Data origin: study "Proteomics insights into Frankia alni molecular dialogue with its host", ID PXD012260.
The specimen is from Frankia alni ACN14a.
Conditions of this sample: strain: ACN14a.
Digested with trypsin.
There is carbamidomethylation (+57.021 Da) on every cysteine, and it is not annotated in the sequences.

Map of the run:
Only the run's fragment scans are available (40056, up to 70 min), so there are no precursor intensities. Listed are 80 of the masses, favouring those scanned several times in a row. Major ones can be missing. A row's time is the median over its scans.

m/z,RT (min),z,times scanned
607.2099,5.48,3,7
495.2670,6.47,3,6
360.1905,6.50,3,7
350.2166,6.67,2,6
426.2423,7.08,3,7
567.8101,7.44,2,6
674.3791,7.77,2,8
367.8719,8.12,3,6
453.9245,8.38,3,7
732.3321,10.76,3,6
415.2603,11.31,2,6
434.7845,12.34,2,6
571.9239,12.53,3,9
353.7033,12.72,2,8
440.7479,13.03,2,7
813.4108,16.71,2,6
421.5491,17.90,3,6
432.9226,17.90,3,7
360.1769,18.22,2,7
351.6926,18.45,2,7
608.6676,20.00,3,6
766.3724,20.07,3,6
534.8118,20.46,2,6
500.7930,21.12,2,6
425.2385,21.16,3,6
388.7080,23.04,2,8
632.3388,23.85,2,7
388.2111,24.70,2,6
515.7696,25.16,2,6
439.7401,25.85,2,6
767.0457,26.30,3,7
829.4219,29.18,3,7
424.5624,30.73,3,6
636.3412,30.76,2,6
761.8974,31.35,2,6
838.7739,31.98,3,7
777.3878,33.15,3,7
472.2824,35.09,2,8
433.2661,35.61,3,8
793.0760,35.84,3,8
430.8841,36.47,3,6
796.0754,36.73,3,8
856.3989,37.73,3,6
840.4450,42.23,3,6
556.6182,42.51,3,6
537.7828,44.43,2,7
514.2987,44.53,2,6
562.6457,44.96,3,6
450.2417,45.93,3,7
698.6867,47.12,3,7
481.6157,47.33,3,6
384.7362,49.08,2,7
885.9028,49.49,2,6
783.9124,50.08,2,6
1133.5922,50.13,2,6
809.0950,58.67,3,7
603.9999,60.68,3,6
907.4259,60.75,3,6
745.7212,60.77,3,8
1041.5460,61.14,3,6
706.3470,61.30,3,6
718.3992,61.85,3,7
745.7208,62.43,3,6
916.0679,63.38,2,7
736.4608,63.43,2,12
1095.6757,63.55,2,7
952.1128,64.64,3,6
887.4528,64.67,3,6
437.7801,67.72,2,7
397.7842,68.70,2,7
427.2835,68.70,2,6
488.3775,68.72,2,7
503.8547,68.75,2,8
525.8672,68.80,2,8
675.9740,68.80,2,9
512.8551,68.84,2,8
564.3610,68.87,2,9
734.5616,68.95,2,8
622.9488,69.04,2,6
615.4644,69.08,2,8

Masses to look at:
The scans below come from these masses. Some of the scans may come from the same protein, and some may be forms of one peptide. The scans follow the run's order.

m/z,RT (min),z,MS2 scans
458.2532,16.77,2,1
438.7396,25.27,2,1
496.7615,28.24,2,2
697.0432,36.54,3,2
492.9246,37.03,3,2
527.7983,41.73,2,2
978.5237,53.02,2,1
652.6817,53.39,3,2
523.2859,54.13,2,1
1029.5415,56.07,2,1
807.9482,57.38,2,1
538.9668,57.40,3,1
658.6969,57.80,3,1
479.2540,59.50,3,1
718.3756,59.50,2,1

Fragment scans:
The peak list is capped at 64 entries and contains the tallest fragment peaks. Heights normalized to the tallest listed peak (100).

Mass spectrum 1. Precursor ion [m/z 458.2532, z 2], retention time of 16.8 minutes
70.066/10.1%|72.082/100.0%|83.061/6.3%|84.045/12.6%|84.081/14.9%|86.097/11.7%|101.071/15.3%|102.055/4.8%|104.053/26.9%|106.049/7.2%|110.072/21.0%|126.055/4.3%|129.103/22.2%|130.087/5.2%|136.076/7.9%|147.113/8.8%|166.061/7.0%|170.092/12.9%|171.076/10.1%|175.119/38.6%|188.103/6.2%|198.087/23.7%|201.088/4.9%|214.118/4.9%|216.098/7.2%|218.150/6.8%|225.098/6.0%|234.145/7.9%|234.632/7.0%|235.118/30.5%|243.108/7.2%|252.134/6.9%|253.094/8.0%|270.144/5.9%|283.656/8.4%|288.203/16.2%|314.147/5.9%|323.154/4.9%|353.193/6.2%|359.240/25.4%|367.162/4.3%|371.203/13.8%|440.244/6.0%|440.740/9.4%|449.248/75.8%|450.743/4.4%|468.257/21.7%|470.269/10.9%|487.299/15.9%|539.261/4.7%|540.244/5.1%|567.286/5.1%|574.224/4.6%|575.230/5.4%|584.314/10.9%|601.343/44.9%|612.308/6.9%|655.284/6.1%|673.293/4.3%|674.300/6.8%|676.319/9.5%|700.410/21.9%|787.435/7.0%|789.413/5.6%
Ions assigned: 72.082 [imm V] | 84.045 [imm Q-NH3] | 86.097 [imm L/I] | 101.071 [a1] | 175.119 [y1] | 188.103 [a2] | 198.087 [b2-H2O] | 214.118 [VN internal] | 216.098 [b2] | 243.108 [NQ internal] | 288.203 [y2] | 314.147 [NQA internal] | 359.240 [y3] | 449.248 [precursor-H2O++] | 470.269 [y4-NH3] | 487.299 [y4] | 539.261 [b5-H2O] | 540.244 [b5-NH3] | 584.314 [y5-NH3] | 601.343 [y5] | 700.410 [y6] | 787.435 [y7]
Proposed sequence: QSVNQALR 99%
Protein: Uncharacterized protein (FRAAL5839, Q0RDJ8)
Probably mixed in: AYHDSVVMPHSK, charge 3, m/z 457.55; its peaks: 147.113 [y1] | 234.145 [y2] | 371.203 [y3] | 468.257 [y4] | 574.224 [b5] | 673.293 [b6]

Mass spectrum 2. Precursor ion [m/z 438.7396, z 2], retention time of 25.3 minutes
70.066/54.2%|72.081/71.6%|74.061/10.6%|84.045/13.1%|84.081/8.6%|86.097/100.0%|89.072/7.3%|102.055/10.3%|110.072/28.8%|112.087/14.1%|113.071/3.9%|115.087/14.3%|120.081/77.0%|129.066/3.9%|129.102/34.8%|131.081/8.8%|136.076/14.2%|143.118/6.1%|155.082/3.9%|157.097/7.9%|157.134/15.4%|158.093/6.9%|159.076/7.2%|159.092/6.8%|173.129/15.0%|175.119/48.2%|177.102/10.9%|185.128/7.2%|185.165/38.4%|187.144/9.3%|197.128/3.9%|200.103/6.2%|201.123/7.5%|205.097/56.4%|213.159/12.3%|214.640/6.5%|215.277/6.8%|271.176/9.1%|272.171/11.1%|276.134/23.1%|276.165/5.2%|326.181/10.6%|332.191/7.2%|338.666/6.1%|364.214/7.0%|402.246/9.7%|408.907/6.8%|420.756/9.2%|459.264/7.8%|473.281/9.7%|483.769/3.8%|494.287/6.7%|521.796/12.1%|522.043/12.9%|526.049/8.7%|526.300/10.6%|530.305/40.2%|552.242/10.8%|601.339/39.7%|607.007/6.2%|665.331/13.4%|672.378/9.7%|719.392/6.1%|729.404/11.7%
Ions assigned: 86.097 [imm L/I] | 112.087 [imm R-NH3] | 120.081 [imm F] | 129.066 [GA internal] | 158.093 [y1-NH3] | 175.119 [y1] | 177.102 [a2] | 200.103 [GAA internal] | 205.097 [b2] | 271.176 [y2-NH3] | 276.134 [b3] | 402.246 [y4] | 473.281 [y5] | 530.305 [y6] | 601.339 [y7] | 672.378 [y8] | 729.404 [y9]
Proposed sequence: FGAAGAGGLR 99%
Protein: ATP-binding protein (FRAAL1563, Q0RQF7)

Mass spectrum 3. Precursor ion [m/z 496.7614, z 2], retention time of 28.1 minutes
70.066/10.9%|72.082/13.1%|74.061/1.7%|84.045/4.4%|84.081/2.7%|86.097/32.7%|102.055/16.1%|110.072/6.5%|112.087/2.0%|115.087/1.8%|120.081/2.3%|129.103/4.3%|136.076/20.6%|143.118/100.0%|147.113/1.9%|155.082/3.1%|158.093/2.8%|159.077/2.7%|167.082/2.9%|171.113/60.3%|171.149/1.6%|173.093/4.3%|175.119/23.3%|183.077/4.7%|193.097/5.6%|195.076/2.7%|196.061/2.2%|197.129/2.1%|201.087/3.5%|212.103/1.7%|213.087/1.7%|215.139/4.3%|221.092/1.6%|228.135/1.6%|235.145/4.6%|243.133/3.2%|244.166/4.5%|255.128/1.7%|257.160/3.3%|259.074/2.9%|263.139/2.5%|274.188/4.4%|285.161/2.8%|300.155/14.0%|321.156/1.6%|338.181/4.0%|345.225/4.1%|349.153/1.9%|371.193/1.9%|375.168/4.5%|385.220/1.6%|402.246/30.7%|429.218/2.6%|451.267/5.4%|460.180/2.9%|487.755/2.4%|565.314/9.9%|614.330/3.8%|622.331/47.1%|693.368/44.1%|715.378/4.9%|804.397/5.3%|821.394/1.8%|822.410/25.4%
Ions assigned: 72.082 [imm V] | 84.045 [imm E-H2O] | 86.097 [imm L/I] | 102.055 [imm E] | 112.087 [imm R-NH3] | 136.076 [imm Y] | 143.118 [a2] | 158.093 [y1-NH3] | 171.113 [b2] | 173.093 [EA-CO internal] | 175.119 [y1] | 183.077 [EA-H2O internal] | 193.097 [GY-CO internal] | 201.087 [EA internal] | 215.139 [LE-CO internal] | 221.092 [GY internal] | 228.135 [GAV internal] | 243.133 [LE internal] | 257.160 [y2-NH3] | 274.188 [y2] | 300.155 [b3] | 345.225 [y3] | 349.153 [AGYG internal] | 371.193 [b4] | 385.220 [y4-NH3] | 402.246 [y4] | 487.755 [precursor-H2O++] | 565.314 [y5] | 622.331 [y6] | 693.368 [y7] | 804.397 [y8-H2O] | 822.410 [y8]
Proposed sequence: GLEAGYGAVR 99%
Protein: ABC transport protein, ATP-binding component (FRAAL3531, Q0RJY6)

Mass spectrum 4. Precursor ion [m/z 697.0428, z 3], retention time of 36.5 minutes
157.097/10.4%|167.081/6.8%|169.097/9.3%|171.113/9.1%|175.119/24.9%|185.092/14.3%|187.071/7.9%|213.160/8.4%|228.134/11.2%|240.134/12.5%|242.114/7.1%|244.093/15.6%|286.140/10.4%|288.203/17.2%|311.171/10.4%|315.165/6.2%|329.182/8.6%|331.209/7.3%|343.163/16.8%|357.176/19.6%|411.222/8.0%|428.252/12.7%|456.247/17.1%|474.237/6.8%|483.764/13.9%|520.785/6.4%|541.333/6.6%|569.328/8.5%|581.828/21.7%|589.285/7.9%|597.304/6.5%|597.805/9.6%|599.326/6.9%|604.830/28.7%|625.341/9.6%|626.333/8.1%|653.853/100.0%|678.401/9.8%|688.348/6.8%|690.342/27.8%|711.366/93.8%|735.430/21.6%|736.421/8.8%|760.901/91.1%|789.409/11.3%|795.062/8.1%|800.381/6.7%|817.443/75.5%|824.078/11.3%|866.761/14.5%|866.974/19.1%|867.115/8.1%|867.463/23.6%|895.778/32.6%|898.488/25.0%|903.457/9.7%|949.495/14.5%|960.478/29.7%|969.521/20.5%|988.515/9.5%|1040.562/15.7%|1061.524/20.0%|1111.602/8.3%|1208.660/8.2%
Ions assigned: 157.097 [SP-CO internal] | 167.081 [SP-H2O internal] | 169.097 [PA internal] | 171.113 [b2] | 175.119 [y1] | 185.092 [SP internal] | 187.071 [GE internal] | 213.160 [VL internal] | 228.134 [b3] | 240.134 [PAA internal] | 242.114 [GSP internal] | 244.093 [GGE internal] | 286.140 [GEV internal] | 311.171 [VPGG internal] | 329.182 [a4] | 343.163 [GGEV internal] | 357.176 [b4] | 428.252 [a5] | 456.247 [b5] | 483.764 [y10++] | 541.333 [a6] | 569.328 [b6] | 581.828 [y12++] | 599.326 [y6] | 625.341 [y13++] | 653.853 [y14++] | 711.366 [y15++] | 760.901 [y16++] | 817.443 [y17++] | 866.974 [y18++] | 949.495 [y10-NH3] | 988.515 [y21++]
Proposed sequence: LGGEVLVDGSPVPGGRPAAANR 99%
Protein: ABC transport protein, ATP-binding component (FRAAL3531, Q0RJY6)
Probably mixed in: LGYTGNVTGEDLR, charge 2, m/z 697.85; its peaks: 288.203 [y2] | 690.342 [y6] | 789.409 [y7] | 903.457 [y8] | 960.478 [y9] | 1061.524 [y10]

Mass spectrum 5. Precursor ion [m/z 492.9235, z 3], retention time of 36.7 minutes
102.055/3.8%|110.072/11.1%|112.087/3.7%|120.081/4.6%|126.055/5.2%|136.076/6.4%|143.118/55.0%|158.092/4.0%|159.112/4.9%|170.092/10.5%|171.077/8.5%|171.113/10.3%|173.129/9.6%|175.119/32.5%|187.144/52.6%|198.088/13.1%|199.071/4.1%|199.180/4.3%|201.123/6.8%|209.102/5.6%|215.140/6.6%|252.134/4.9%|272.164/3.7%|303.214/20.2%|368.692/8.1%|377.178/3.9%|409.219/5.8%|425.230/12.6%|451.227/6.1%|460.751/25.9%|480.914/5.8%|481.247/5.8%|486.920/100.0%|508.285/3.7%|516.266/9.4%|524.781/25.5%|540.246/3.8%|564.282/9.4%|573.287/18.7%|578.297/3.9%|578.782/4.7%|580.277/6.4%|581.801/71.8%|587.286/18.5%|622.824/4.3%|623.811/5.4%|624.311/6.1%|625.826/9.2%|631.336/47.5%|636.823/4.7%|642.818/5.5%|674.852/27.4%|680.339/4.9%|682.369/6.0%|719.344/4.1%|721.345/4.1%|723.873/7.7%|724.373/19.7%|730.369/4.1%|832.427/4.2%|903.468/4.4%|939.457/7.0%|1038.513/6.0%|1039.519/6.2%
Ions assigned: 102.055 [imm E] | 112.087 [imm R-NH3] | 120.081 [imm F] | 158.092 [y1-NH3] | 175.119 [y1] | 198.088 [b2-H2O] | 199.071 [b2-NH3] | 368.692 [y5++] | 425.230 [y6++] | 451.227 [y3] | 460.751 [y7++] | 486.920 [precursor-H2O+++] | 516.266 [y8-NH3++] | 524.781 [y8++] | 540.246 [b5-NH3] | 573.287 [y9-NH3++] | 578.297 [b10-H2O++] | 580.277 [y4] | 581.801 [y9++] | 622.824 [y10-NH3++] | 631.336 [y10++] | 642.818 [b11-H2O++] | 674.852 [y11++] | 719.344 [y5-NH3] | 832.427 [y6-NH3] | 903.468 [y7-NH3]
Proposed sequence: QSVNQALREFER 99%
Protein: Uncharacterized protein (FRAAL5839, Q0RDJ8)

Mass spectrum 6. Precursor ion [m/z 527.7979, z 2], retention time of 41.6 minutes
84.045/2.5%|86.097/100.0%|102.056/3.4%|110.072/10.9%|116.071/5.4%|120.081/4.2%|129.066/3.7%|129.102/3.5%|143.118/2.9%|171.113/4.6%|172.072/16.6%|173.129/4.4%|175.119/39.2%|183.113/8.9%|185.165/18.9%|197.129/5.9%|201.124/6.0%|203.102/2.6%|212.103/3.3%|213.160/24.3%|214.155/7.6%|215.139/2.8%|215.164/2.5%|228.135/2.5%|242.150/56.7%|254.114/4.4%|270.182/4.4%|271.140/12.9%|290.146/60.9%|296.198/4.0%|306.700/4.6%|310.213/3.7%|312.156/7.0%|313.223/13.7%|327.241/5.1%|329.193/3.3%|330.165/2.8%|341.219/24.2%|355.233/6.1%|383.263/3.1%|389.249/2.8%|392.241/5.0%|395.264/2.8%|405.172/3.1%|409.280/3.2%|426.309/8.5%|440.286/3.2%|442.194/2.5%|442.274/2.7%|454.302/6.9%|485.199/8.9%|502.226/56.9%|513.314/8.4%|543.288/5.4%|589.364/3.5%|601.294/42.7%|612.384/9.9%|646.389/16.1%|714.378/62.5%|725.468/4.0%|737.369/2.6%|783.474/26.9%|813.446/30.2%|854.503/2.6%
Ions assigned: 86.097 [imm L/I] | 129.066 [b2] | 143.118 [GI-CO internal] | 171.113 [GI internal] | 175.119 [y1] | 185.165 [IV-CO internal] | 197.129 [VP internal] | 213.160 [IV internal] | 214.155 [a3] | 242.150 [b3] | 270.182 [GIV internal] | 290.146 [y2] | 310.213 [LVP internal] | 312.156 [VPD internal] | 313.223 [a4] | 341.219 [b4] | 383.263 [GIVL internal] | 405.172 [y3] | 409.280 [VLVP internal] | 426.309 [a5] | 454.302 [b5] | 485.199 [y4-NH3] | 502.226 [y4] | 601.294 [y5] | 714.378 [y6] | 813.446 [y7]
Proposed sequence: AGIVLVPDDR 99%
Protein: ABC transport protein, ATP-binding component (FRAAL3531, Q0RJY6)

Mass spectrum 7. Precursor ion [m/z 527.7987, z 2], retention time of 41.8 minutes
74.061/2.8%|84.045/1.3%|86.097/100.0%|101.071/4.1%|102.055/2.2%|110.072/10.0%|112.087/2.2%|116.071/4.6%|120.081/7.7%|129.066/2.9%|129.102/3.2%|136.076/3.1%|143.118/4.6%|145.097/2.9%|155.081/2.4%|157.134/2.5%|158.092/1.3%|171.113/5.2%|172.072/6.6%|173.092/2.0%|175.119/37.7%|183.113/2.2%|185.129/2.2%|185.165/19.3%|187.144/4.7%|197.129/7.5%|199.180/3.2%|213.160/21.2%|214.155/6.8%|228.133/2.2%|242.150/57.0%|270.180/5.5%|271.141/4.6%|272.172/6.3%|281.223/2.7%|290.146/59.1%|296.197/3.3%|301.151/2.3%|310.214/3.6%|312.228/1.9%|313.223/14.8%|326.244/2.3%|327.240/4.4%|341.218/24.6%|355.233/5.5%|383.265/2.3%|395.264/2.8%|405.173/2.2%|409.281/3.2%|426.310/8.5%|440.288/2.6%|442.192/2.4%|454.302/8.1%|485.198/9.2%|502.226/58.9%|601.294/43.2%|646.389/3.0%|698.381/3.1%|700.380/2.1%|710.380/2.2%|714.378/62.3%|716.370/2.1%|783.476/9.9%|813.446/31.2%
The same precursor as scan 6 and at about the same time. Recurring here: scan 6's b5, y1, y2, y3, y4, y5, y6 and y7.
Ions assigned: 86.097 [imm L/I] | 101.071 [a2] | 112.087 [imm R-NH3] | 129.066 [b2] | 143.118 [GI-CO internal] | 158.092 [y1-NH3] | 171.113 [GI internal] | 175.119 [y1] | 185.165 [IV-CO internal] | 197.129 [VP internal] | 213.160 [IV internal] | 214.155 [a3] | 242.150 [b3] | 270.180 [GIV internal] | 290.146 [y2] | 301.151 [y5++] | 310.214 [LVP internal] | 312.228 [VLV internal] | 313.223 [a4] | 326.244 [IVL internal] | 341.218 [b4] | 383.265 [GIVL internal] | 405.173 [y3] | 409.281 [VLVP internal] | 426.310 [a5] | 454.302 [b5] | 485.198 [y4-NH3] | 502.226 [y4] | 601.294 [y5] | 714.378 [y6] | 813.446 [y7]
Proposed sequence: AGIVLVPDDR 99%
Protein: ABC transport protein, ATP-binding component (FRAAL3531, Q0RJY6)

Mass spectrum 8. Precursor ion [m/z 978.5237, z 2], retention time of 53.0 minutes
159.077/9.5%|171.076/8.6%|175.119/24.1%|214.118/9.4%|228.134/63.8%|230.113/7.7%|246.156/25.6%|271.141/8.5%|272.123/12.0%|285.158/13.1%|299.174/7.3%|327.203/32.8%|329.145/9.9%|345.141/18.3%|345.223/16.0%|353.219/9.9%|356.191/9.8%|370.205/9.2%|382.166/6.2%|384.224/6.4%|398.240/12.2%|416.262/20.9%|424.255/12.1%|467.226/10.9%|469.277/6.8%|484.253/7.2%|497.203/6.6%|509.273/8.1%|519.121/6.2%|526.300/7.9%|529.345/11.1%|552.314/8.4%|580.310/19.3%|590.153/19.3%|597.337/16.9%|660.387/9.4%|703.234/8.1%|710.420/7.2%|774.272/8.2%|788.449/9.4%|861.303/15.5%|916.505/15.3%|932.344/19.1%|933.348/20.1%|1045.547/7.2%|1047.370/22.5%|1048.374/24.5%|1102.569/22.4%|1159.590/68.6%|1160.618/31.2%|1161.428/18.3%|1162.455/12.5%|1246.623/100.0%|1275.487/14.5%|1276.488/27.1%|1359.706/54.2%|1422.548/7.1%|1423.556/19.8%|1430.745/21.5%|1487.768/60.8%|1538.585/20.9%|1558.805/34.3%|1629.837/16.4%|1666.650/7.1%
Ions assigned: 175.119 [y1] | 214.118 [NV internal] | 228.134 [b2] | 246.156 [y2] | 271.141 [AAGA internal] | 285.158 [NVA internal] | 299.174 [VAAG internal] | 327.203 [b3] | 345.223 [y3] | 356.191 [NVAA internal] | 398.240 [b4] | 416.262 [y4] | 469.277 [b5] | 509.273 [b6-NH3] | 526.300 [b6] | 529.345 [y5] | 580.310 [b7-NH3] | 597.337 [b7] | 660.387 [y6] | 710.420 [b8] | 788.449 [y7] | 916.505 [y8] | 1045.547 [y9] | 1102.569 [y10] | 1159.590 [y11] | 1246.623 [y12] | 1359.706 [y13] | 1430.745 [y14] | 1487.768 [y15] | 1558.805 [y16] | 1629.837 [y17]
Proposed sequence: LNVAAGALSGGEQQMLAVAR 99%
Protein: ABC transport protein, ATP-binding component (FRAAL3531, Q0RJY6)

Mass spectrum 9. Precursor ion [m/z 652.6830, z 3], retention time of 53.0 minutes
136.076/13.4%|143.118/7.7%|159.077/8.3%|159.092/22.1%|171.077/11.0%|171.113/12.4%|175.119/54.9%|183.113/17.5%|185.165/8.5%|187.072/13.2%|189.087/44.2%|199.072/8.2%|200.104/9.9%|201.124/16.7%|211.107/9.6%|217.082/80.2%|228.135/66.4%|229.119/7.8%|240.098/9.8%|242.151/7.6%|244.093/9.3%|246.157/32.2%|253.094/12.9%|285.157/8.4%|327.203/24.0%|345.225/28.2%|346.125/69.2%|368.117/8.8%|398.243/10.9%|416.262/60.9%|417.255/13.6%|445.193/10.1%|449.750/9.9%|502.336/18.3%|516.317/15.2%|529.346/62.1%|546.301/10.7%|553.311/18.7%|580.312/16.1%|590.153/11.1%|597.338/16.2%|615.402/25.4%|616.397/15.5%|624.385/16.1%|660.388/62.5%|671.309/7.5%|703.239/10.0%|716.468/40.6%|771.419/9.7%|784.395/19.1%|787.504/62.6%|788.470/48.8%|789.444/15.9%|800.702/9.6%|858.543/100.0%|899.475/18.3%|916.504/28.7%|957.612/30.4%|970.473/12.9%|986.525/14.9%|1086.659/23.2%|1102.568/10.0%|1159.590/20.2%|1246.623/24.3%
Same neutral mass as scan 8, in a different charge state and at about the same time. Recurring here: that scan's y3, y4, y5, y6, y8, y10, y11 and y12.
Ions assigned: 175.119 [y1] | 200.104 [AAG internal] | 211.107 [b2-NH3] | 228.135 [b2] | 242.151 [VAA internal] | 244.093 [GGE internal] | 246.157 [y2] | 285.157 [NVA internal] | 327.203 [b3] | 345.225 [y3] | 398.243 [b4] | 416.262 [y4] | 529.346 [y5] | 580.312 [b7-NH3] | 597.338 [b7] | 660.388 [y6] | 771.419 [y7-NH3] | 899.475 [y8-NH3] | 916.504 [y8] | 1102.568 [y10] | 1159.590 [y11] | 1246.623 [y12]
Proposed sequence: LNVAAGALSGGEQQMLAVAR 99%
Protein: ABC transport protein, ATP-binding component (FRAAL3531, Q0RJY6)

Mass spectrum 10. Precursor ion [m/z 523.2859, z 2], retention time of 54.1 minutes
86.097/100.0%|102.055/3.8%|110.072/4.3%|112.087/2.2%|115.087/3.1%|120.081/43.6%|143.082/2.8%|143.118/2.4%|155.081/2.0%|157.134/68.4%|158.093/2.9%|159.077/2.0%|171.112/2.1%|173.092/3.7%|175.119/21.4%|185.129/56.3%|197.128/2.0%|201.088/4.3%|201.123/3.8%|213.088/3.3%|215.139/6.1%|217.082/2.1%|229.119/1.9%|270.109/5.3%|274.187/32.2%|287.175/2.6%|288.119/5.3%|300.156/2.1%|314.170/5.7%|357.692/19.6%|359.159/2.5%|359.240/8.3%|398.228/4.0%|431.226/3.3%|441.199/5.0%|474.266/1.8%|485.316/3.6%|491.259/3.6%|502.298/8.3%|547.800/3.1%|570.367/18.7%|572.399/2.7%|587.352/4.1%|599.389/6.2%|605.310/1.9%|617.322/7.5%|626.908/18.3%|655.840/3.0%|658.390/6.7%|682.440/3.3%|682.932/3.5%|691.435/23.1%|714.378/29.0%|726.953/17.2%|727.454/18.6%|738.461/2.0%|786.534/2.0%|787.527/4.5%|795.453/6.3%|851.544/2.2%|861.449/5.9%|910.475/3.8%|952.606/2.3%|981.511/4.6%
Ions assigned: 86.097 [imm L/I] | 112.087 [imm R-NH3] | 120.081 [imm F] | 157.134 [a2] | 158.093 [y1-NH3] | 175.119 [y1] | 185.129 [b2] | 201.123 [DL-CO internal] | 213.088 [PD internal] | 229.119 [DL internal] | 274.187 [y2] | 357.692 [y6++] | 431.226 [y7++] | 441.199 [PDLD internal] | 502.298 [y4] | 617.322 [y5] | 714.378 [y6] | 861.449 [y7]
Proposed sequence: ALFPDLDVR 99%
Protein: ABC transport protein, ATP-binding component (FRAAL3531, Q0RJY6)

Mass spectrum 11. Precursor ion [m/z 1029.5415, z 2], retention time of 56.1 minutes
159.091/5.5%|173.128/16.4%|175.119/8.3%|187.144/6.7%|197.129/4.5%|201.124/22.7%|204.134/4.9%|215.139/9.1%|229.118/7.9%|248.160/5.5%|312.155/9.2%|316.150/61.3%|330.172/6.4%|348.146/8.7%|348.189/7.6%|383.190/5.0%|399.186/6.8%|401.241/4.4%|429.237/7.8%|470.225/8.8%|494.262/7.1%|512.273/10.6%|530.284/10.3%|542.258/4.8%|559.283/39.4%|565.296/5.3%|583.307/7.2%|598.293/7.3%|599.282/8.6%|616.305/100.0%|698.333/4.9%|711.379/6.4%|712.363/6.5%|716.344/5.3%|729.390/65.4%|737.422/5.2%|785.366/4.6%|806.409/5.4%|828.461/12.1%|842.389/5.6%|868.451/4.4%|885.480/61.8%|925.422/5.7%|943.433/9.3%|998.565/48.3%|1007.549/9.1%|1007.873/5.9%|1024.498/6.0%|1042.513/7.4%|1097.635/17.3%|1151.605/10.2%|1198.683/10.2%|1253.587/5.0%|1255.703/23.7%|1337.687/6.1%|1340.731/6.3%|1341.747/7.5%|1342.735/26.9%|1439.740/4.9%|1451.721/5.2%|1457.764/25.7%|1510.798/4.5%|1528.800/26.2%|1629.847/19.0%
Ions assigned: 173.128 [a2] | 187.144 [LT-CO internal] | 197.129 [LT-H2O internal] | 201.124 [b2] | 204.134 [y2] | 215.139 [LT internal] | 229.118 [LD internal] | 316.150 [b3] | 348.189 [y4] | 401.241 [a4] | 429.237 [b4] | 512.273 [b5-H2O] | 530.284 [b5] | 542.258 [y6-NH3] | 559.283 [y6] | 583.307 [b6-H2O] | 598.293 [y7-H2O] | 599.282 [y7-NH3] | 616.305 [y7] | 698.333 [b7-H2O] | 711.379 [y8-H2O] | 712.363 [y8-NH3] | 716.344 [b7] | 729.390 [y8] | 785.366 [b8-H2O] | 828.461 [y9] | 842.389 [b9-H2O] | 868.451 [y10-NH3] | 885.480 [y10] | 943.433 [b10-H2O] | 998.565 [y11] | 1042.513 [b11-H2O] | 1097.635 [y12] | 1198.683 [y13] | 1255.703 [y14] | 1342.735 [y15] | 1439.740 [y16-H2O] | 1457.764 [y16] | 1510.798 [y17-H2O] | 1528.800 [y17] | 1629.847 [y18]
Proposed sequence: SLDLTADSGTVLGVLGPNGSGK 99%
Protein: ABC transport protein, ATP-binding component (FRAAL3531, Q0RJY6)

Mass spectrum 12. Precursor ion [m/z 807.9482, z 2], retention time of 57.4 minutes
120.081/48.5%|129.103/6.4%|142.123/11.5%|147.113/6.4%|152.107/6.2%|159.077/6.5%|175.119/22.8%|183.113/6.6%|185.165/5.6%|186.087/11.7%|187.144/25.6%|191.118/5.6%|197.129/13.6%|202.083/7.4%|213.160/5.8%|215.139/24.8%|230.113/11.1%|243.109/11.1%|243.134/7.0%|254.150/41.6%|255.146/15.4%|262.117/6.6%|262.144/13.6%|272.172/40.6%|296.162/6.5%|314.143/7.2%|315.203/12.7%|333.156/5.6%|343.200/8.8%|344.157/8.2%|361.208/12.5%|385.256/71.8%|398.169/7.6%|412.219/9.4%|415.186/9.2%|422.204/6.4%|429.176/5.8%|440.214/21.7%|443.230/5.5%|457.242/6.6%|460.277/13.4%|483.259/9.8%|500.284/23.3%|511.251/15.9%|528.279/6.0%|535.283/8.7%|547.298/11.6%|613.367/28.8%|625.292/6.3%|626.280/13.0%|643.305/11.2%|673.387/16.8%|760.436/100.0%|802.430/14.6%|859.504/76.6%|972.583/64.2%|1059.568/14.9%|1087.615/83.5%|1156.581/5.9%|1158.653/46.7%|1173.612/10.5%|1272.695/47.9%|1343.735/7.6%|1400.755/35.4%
Ions assigned: 120.081 [imm F] | 159.077 [TG internal] | 175.119 [y1] | 185.165 [LV-CO internal] | 186.087 [AN internal] | 187.144 [a2] | 197.129 [b2-H2O] | 213.160 [LV internal] | 215.139 [b2] | 230.113 [TGA internal] | 243.109 [GAN internal] | 254.150 [b3-H2O] | 255.146 [y2-NH3] | 272.172 [y2] | 315.203 [a4] | 343.200 [b4] | 344.157 [TGAN internal] | 385.256 [y3] | 440.214 [b5-NH3] | 457.242 [b5] | 483.259 [y4-NH3] | 500.284 [y4] | 511.251 [b6-NH3] | 528.279 [b6] | 613.367 [y5] | 625.292 [b7-H2O] | 626.280 [b7-NH3] | 643.305 [b7] | 760.436 [y6] | 859.504 [y7] | 972.583 [y8] | 1087.615 [y9] | 1158.653 [y10] | 1272.695 [y11] | 1400.755 [y13]
Proposed sequence: LTGANADLVFLDLPR 99%
Protein: Uncharacterized protein (FRAAL5839, Q0RDJ8)

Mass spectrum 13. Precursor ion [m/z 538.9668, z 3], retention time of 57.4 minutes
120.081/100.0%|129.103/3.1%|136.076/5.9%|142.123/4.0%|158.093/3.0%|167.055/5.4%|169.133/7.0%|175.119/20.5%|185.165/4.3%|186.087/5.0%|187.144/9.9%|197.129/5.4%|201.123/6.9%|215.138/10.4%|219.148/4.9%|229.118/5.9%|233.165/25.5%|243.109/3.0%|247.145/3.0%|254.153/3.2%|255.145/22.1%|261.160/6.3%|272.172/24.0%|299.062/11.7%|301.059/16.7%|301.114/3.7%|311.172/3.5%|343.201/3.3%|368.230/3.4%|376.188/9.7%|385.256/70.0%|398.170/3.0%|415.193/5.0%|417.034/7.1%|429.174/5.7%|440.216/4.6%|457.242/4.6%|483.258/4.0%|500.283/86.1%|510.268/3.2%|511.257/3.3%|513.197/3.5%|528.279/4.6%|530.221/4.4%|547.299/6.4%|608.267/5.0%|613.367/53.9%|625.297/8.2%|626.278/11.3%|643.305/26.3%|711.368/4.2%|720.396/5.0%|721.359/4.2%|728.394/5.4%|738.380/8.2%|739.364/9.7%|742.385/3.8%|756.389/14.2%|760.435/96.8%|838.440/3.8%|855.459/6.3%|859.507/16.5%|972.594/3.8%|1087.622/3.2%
Same neutral mass as scan 12, in a different charge state and at about the same time. Recurring here: scan 12's y2, y3, y4, y5, y6, y7, y8 and y9.
Ions assigned: 120.081 [imm F] | 158.093 [y1-NH3] | 175.119 [y1] | 186.087 [AN internal] | 187.144 [a2] | 197.129 [b2-H2O] | 201.123 [DL-CO internal] | 215.138 [b2] | 219.148 [VF-CO internal] | 229.118 [DL internal] | 233.165 [FL-CO internal] | 243.109 [GAN internal] | 247.145 [VF internal] | 254.153 [b3-H2O] | 255.145 [y2-NH3] | 261.160 [FL internal] | 272.172 [y2] | 301.114 [NAD internal] | 343.201 [b4] | 368.230 [y3-NH3] | 376.188 [FLD internal] | 385.256 [y3] | 440.216 [b5-NH3] | 457.242 [b5] | 483.258 [y4-NH3] | 500.283 [y4] | 510.268 [b6-H2O] | 511.257 [b6-NH3] | 528.279 [b6] | 613.367 [y5] | 625.297 [b7-H2O] | 626.278 [b7-NH3] | 643.305 [b7] | 728.394 [a8] | 738.380 [b8-H2O] | 739.364 [b8-NH3] | 756.389 [b8] | 760.435 [y6] | 855.459 [b9] | 859.507 [y7] | 972.594 [y8] | 1087.622 [y9]
Proposed sequence: LTGANADLVFLDLPR 99%
Protein: Uncharacterized protein (FRAAL5839, Q0RDJ8)

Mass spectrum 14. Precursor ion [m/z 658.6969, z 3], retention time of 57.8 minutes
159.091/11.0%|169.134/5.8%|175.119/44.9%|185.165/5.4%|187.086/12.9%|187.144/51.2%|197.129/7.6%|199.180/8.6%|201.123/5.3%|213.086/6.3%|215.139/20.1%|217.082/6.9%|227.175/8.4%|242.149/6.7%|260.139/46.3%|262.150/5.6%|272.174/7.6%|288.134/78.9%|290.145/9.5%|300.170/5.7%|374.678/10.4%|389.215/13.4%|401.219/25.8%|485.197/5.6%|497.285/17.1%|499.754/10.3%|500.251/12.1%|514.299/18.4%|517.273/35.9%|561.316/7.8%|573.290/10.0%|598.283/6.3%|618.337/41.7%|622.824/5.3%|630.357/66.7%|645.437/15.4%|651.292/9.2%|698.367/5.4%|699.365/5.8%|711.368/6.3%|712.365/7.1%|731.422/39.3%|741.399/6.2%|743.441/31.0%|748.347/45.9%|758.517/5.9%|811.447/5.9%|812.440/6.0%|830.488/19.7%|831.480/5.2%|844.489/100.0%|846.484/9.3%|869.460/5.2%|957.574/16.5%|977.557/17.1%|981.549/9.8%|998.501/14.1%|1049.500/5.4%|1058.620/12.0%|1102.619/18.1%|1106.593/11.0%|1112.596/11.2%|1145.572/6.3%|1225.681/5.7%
Ions assigned: 159.091 [imm W] | 175.119 [y1] | 187.144 [TI-CO internal] | 197.129 [TI-H2O internal] | 199.180 [IL-CO internal] | 201.123 [LS internal] | 215.139 [TI internal] | 217.082 [SE internal] | 227.175 [IL internal] | 242.149 [LQ internal] | 260.139 [a2] | 272.174 [WI-CO internal] | 288.134 [b2] | 290.145 [y2] | 300.170 [WI internal] | 389.215 [y3] | 401.219 [b3] | 500.251 [y4-NH3] | 514.299 [b4] | 517.273 [y4] | 630.357 [y5] | 712.365 [b6-H2O] | 743.441 [y6] | 844.489 [y7] | 957.574 [y8] | 998.501 [b9-H2O] | 1058.620 [y9] | 1225.681 [y11-H2O]
Proposed sequence: TWILSEGQTITILQVDR as its M+1 isotope 99%
Protein: Uncharacterized protein (FRAAL5839, Q0RDJ8)

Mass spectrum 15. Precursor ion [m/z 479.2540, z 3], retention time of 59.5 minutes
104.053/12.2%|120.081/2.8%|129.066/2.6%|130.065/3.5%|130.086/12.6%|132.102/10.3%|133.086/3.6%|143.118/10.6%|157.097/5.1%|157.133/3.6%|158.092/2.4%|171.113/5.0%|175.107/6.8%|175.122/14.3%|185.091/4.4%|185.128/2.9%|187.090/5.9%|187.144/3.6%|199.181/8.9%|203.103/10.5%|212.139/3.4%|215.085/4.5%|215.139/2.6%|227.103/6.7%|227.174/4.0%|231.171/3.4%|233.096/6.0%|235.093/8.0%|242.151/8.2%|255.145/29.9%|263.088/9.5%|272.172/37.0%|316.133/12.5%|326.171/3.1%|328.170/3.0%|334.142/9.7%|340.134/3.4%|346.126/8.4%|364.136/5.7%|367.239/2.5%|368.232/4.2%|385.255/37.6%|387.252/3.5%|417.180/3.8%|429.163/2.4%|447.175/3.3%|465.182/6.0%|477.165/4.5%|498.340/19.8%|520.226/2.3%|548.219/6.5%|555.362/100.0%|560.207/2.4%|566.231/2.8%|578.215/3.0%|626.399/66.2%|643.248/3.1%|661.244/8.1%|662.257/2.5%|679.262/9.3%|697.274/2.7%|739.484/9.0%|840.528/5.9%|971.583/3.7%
Ions assigned: 104.053 [imm M] | 129.066 [AG internal] | 143.118 [GL-CO internal] | 157.133 [LA-CO internal] | 158.092 [y1-NH3] | 171.113 [GL internal] | 175.107 [a2] | 175.122 [y1] | 185.091 [b2-H2O] | 185.128 [LA internal] | 187.144 [TL-CO internal] | 199.181 [LL-CO internal] | 203.103 [b2] | 215.085 [TM-H2O internal] | 215.139 [TL internal] | 227.174 [LL internal] | 233.096 [TM internal] | 235.093 [MM-CO internal] | 242.151 [LAG internal] | 255.145 [y2-NH3] | 263.088 [MM internal] | 272.172 [y2] | 316.133 [b3-H2O] | 334.142 [b3] | 346.126 [TMM-H2O internal] | 364.136 [TMM internal] | 368.232 [y3-NH3] | 385.255 [y3] | 447.175 [b4-H2O] | 465.182 [b4] | 498.340 [y4] | 555.362 [y5] | 578.215 [b5-H2O] | 626.399 [y6] | 679.262 [b6-H2O] | 697.274 [b6] | 739.484 [y7] | 840.528 [y8] | 971.583 [y9]
Proposed sequence: TTMMMTLAGLLPR 99%
Protein: ABC transport protein, ATP-binding component (FRAAL3531, Q0RJY6)

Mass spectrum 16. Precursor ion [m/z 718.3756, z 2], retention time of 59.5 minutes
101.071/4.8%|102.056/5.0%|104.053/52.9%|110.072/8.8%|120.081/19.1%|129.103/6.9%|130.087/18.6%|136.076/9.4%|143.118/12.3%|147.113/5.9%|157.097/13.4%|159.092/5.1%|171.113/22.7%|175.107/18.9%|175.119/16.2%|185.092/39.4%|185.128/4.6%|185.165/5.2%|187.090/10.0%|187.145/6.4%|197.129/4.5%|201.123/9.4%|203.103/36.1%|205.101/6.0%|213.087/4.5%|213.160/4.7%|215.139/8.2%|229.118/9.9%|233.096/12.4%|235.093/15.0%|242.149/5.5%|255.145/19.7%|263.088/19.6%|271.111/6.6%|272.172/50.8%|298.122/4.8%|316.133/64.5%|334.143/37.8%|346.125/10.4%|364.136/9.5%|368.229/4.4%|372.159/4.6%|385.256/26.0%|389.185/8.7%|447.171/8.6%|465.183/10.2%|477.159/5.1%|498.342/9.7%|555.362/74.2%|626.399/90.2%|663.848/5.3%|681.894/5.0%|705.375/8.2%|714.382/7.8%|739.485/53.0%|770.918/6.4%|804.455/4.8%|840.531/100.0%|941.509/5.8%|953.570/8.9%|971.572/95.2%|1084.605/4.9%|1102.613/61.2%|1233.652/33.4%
Same neutral mass as scan 15, in a different charge state and at about the same time. The peaks in common include that scan's y2, y3, y4, y5, y6, y7, y8 and y9.
Ions assigned: 104.053 [imm M] | 143.118 [GL-CO internal] | 171.113 [GL internal] | 175.107 [a2] | 175.119 [y1] | 185.092 [b2-H2O] | 185.128 [LA internal] | 187.145 [TL-CO internal] | 197.129 [TL-H2O internal] | 203.103 [b2] | 205.101 [TM-CO internal] | 215.139 [TL internal] | 233.096 [TM internal] | 235.093 [MM-CO internal] | 242.149 [LAG internal] | 255.145 [y2-NH3] | 263.088 [MM internal] | 272.172 [y2] | 316.133 [b3-H2O] | 334.143 [b3] | 346.125 [TMM-H2O internal] | 364.136 [TMM internal] | 368.229 [y3-NH3] | 385.256 [y3] | 447.171 [b4-H2O] | 465.183 [b4] | 498.342 [y4] | 555.362 [y5] | 626.399 [y6] | 739.485 [y7] | 840.531 [y8] | 953.570 [y9-H2O] | 971.572 [y9] | 1084.605 [y10-H2O] | 1102.613 [y10] | 1233.652 [y11]
Proposed sequence: TTMMMTLAGLLPR 99%
Protein: ABC transport protein, ATP-binding component (FRAAL3531, Q0RJY6)

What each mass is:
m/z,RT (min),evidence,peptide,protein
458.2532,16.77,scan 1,QSVNQALR,Uncharacterized protein (Q0RDJ8)
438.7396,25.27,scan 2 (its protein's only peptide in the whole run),FGAAGAGGLR,ATP-binding protein (Q0RQF7) (rests on one peptide)
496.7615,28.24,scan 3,GLEAGYGAVR,"ABC transport protein, ATP-binding component (Q0RJY6)"
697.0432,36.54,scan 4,LGGEVLVDGSPVPGGRPAAANR,"ABC transport protein, ATP-binding component (Q0RJY6)"
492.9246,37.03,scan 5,QSVNQALREFER,Uncharacterized protein (Q0RDJ8)
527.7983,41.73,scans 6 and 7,AGIVLVPDDR,"ABC transport protein, ATP-binding component (Q0RJY6)"
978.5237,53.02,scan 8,LNVAAGALSGGEQQMLAVAR,"ABC transport protein, ATP-binding component (Q0RJY6)"
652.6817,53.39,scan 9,LNVAAGALSGGEQQMLAVAR,"ABC transport protein, ATP-binding component (Q0RJY6)"
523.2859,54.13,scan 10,ALFPDLDVR,"ABC transport protein, ATP-binding component (Q0RJY6)"
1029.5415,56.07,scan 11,SLDLTADSGTVLGVLGPNGSGK,"ABC transport protein, ATP-binding component (Q0RJY6)"
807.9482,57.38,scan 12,LTGANADLVFLDLPR,Uncharacterized protein (Q0RDJ8)
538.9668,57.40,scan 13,LTGANADLVFLDLPR,Uncharacterized protein (Q0RDJ8)
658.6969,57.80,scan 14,TWILSEGQTITILQVDR as its M+1 isotope,Uncharacterized protein (Q0RDJ8)
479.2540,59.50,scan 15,TTMMMTLAGLLPR,"ABC transport protein, ATP-binding component (Q0RJY6)"
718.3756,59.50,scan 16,TTMMMTLAGLLPR,"ABC transport protein, ATP-binding component (Q0RJY6)"

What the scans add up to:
- Scans 1, 5, 12, 13 and 14: 4 peptides of Uncharacterized protein (FRAAL5839, Q0RDJ8). These scans cover residues 173-187, 223-234 and 236-252 of its 259 residues.
- Scans 3, 4, 6, 7, 8, 9, 10, 11, 15 and 16: 7 peptides of ABC transport protein, ATP-binding component (FRAAL3531, Q0RJY6). These scans cover residues 24-33, 37-112 and 140-159 of its 254 residues.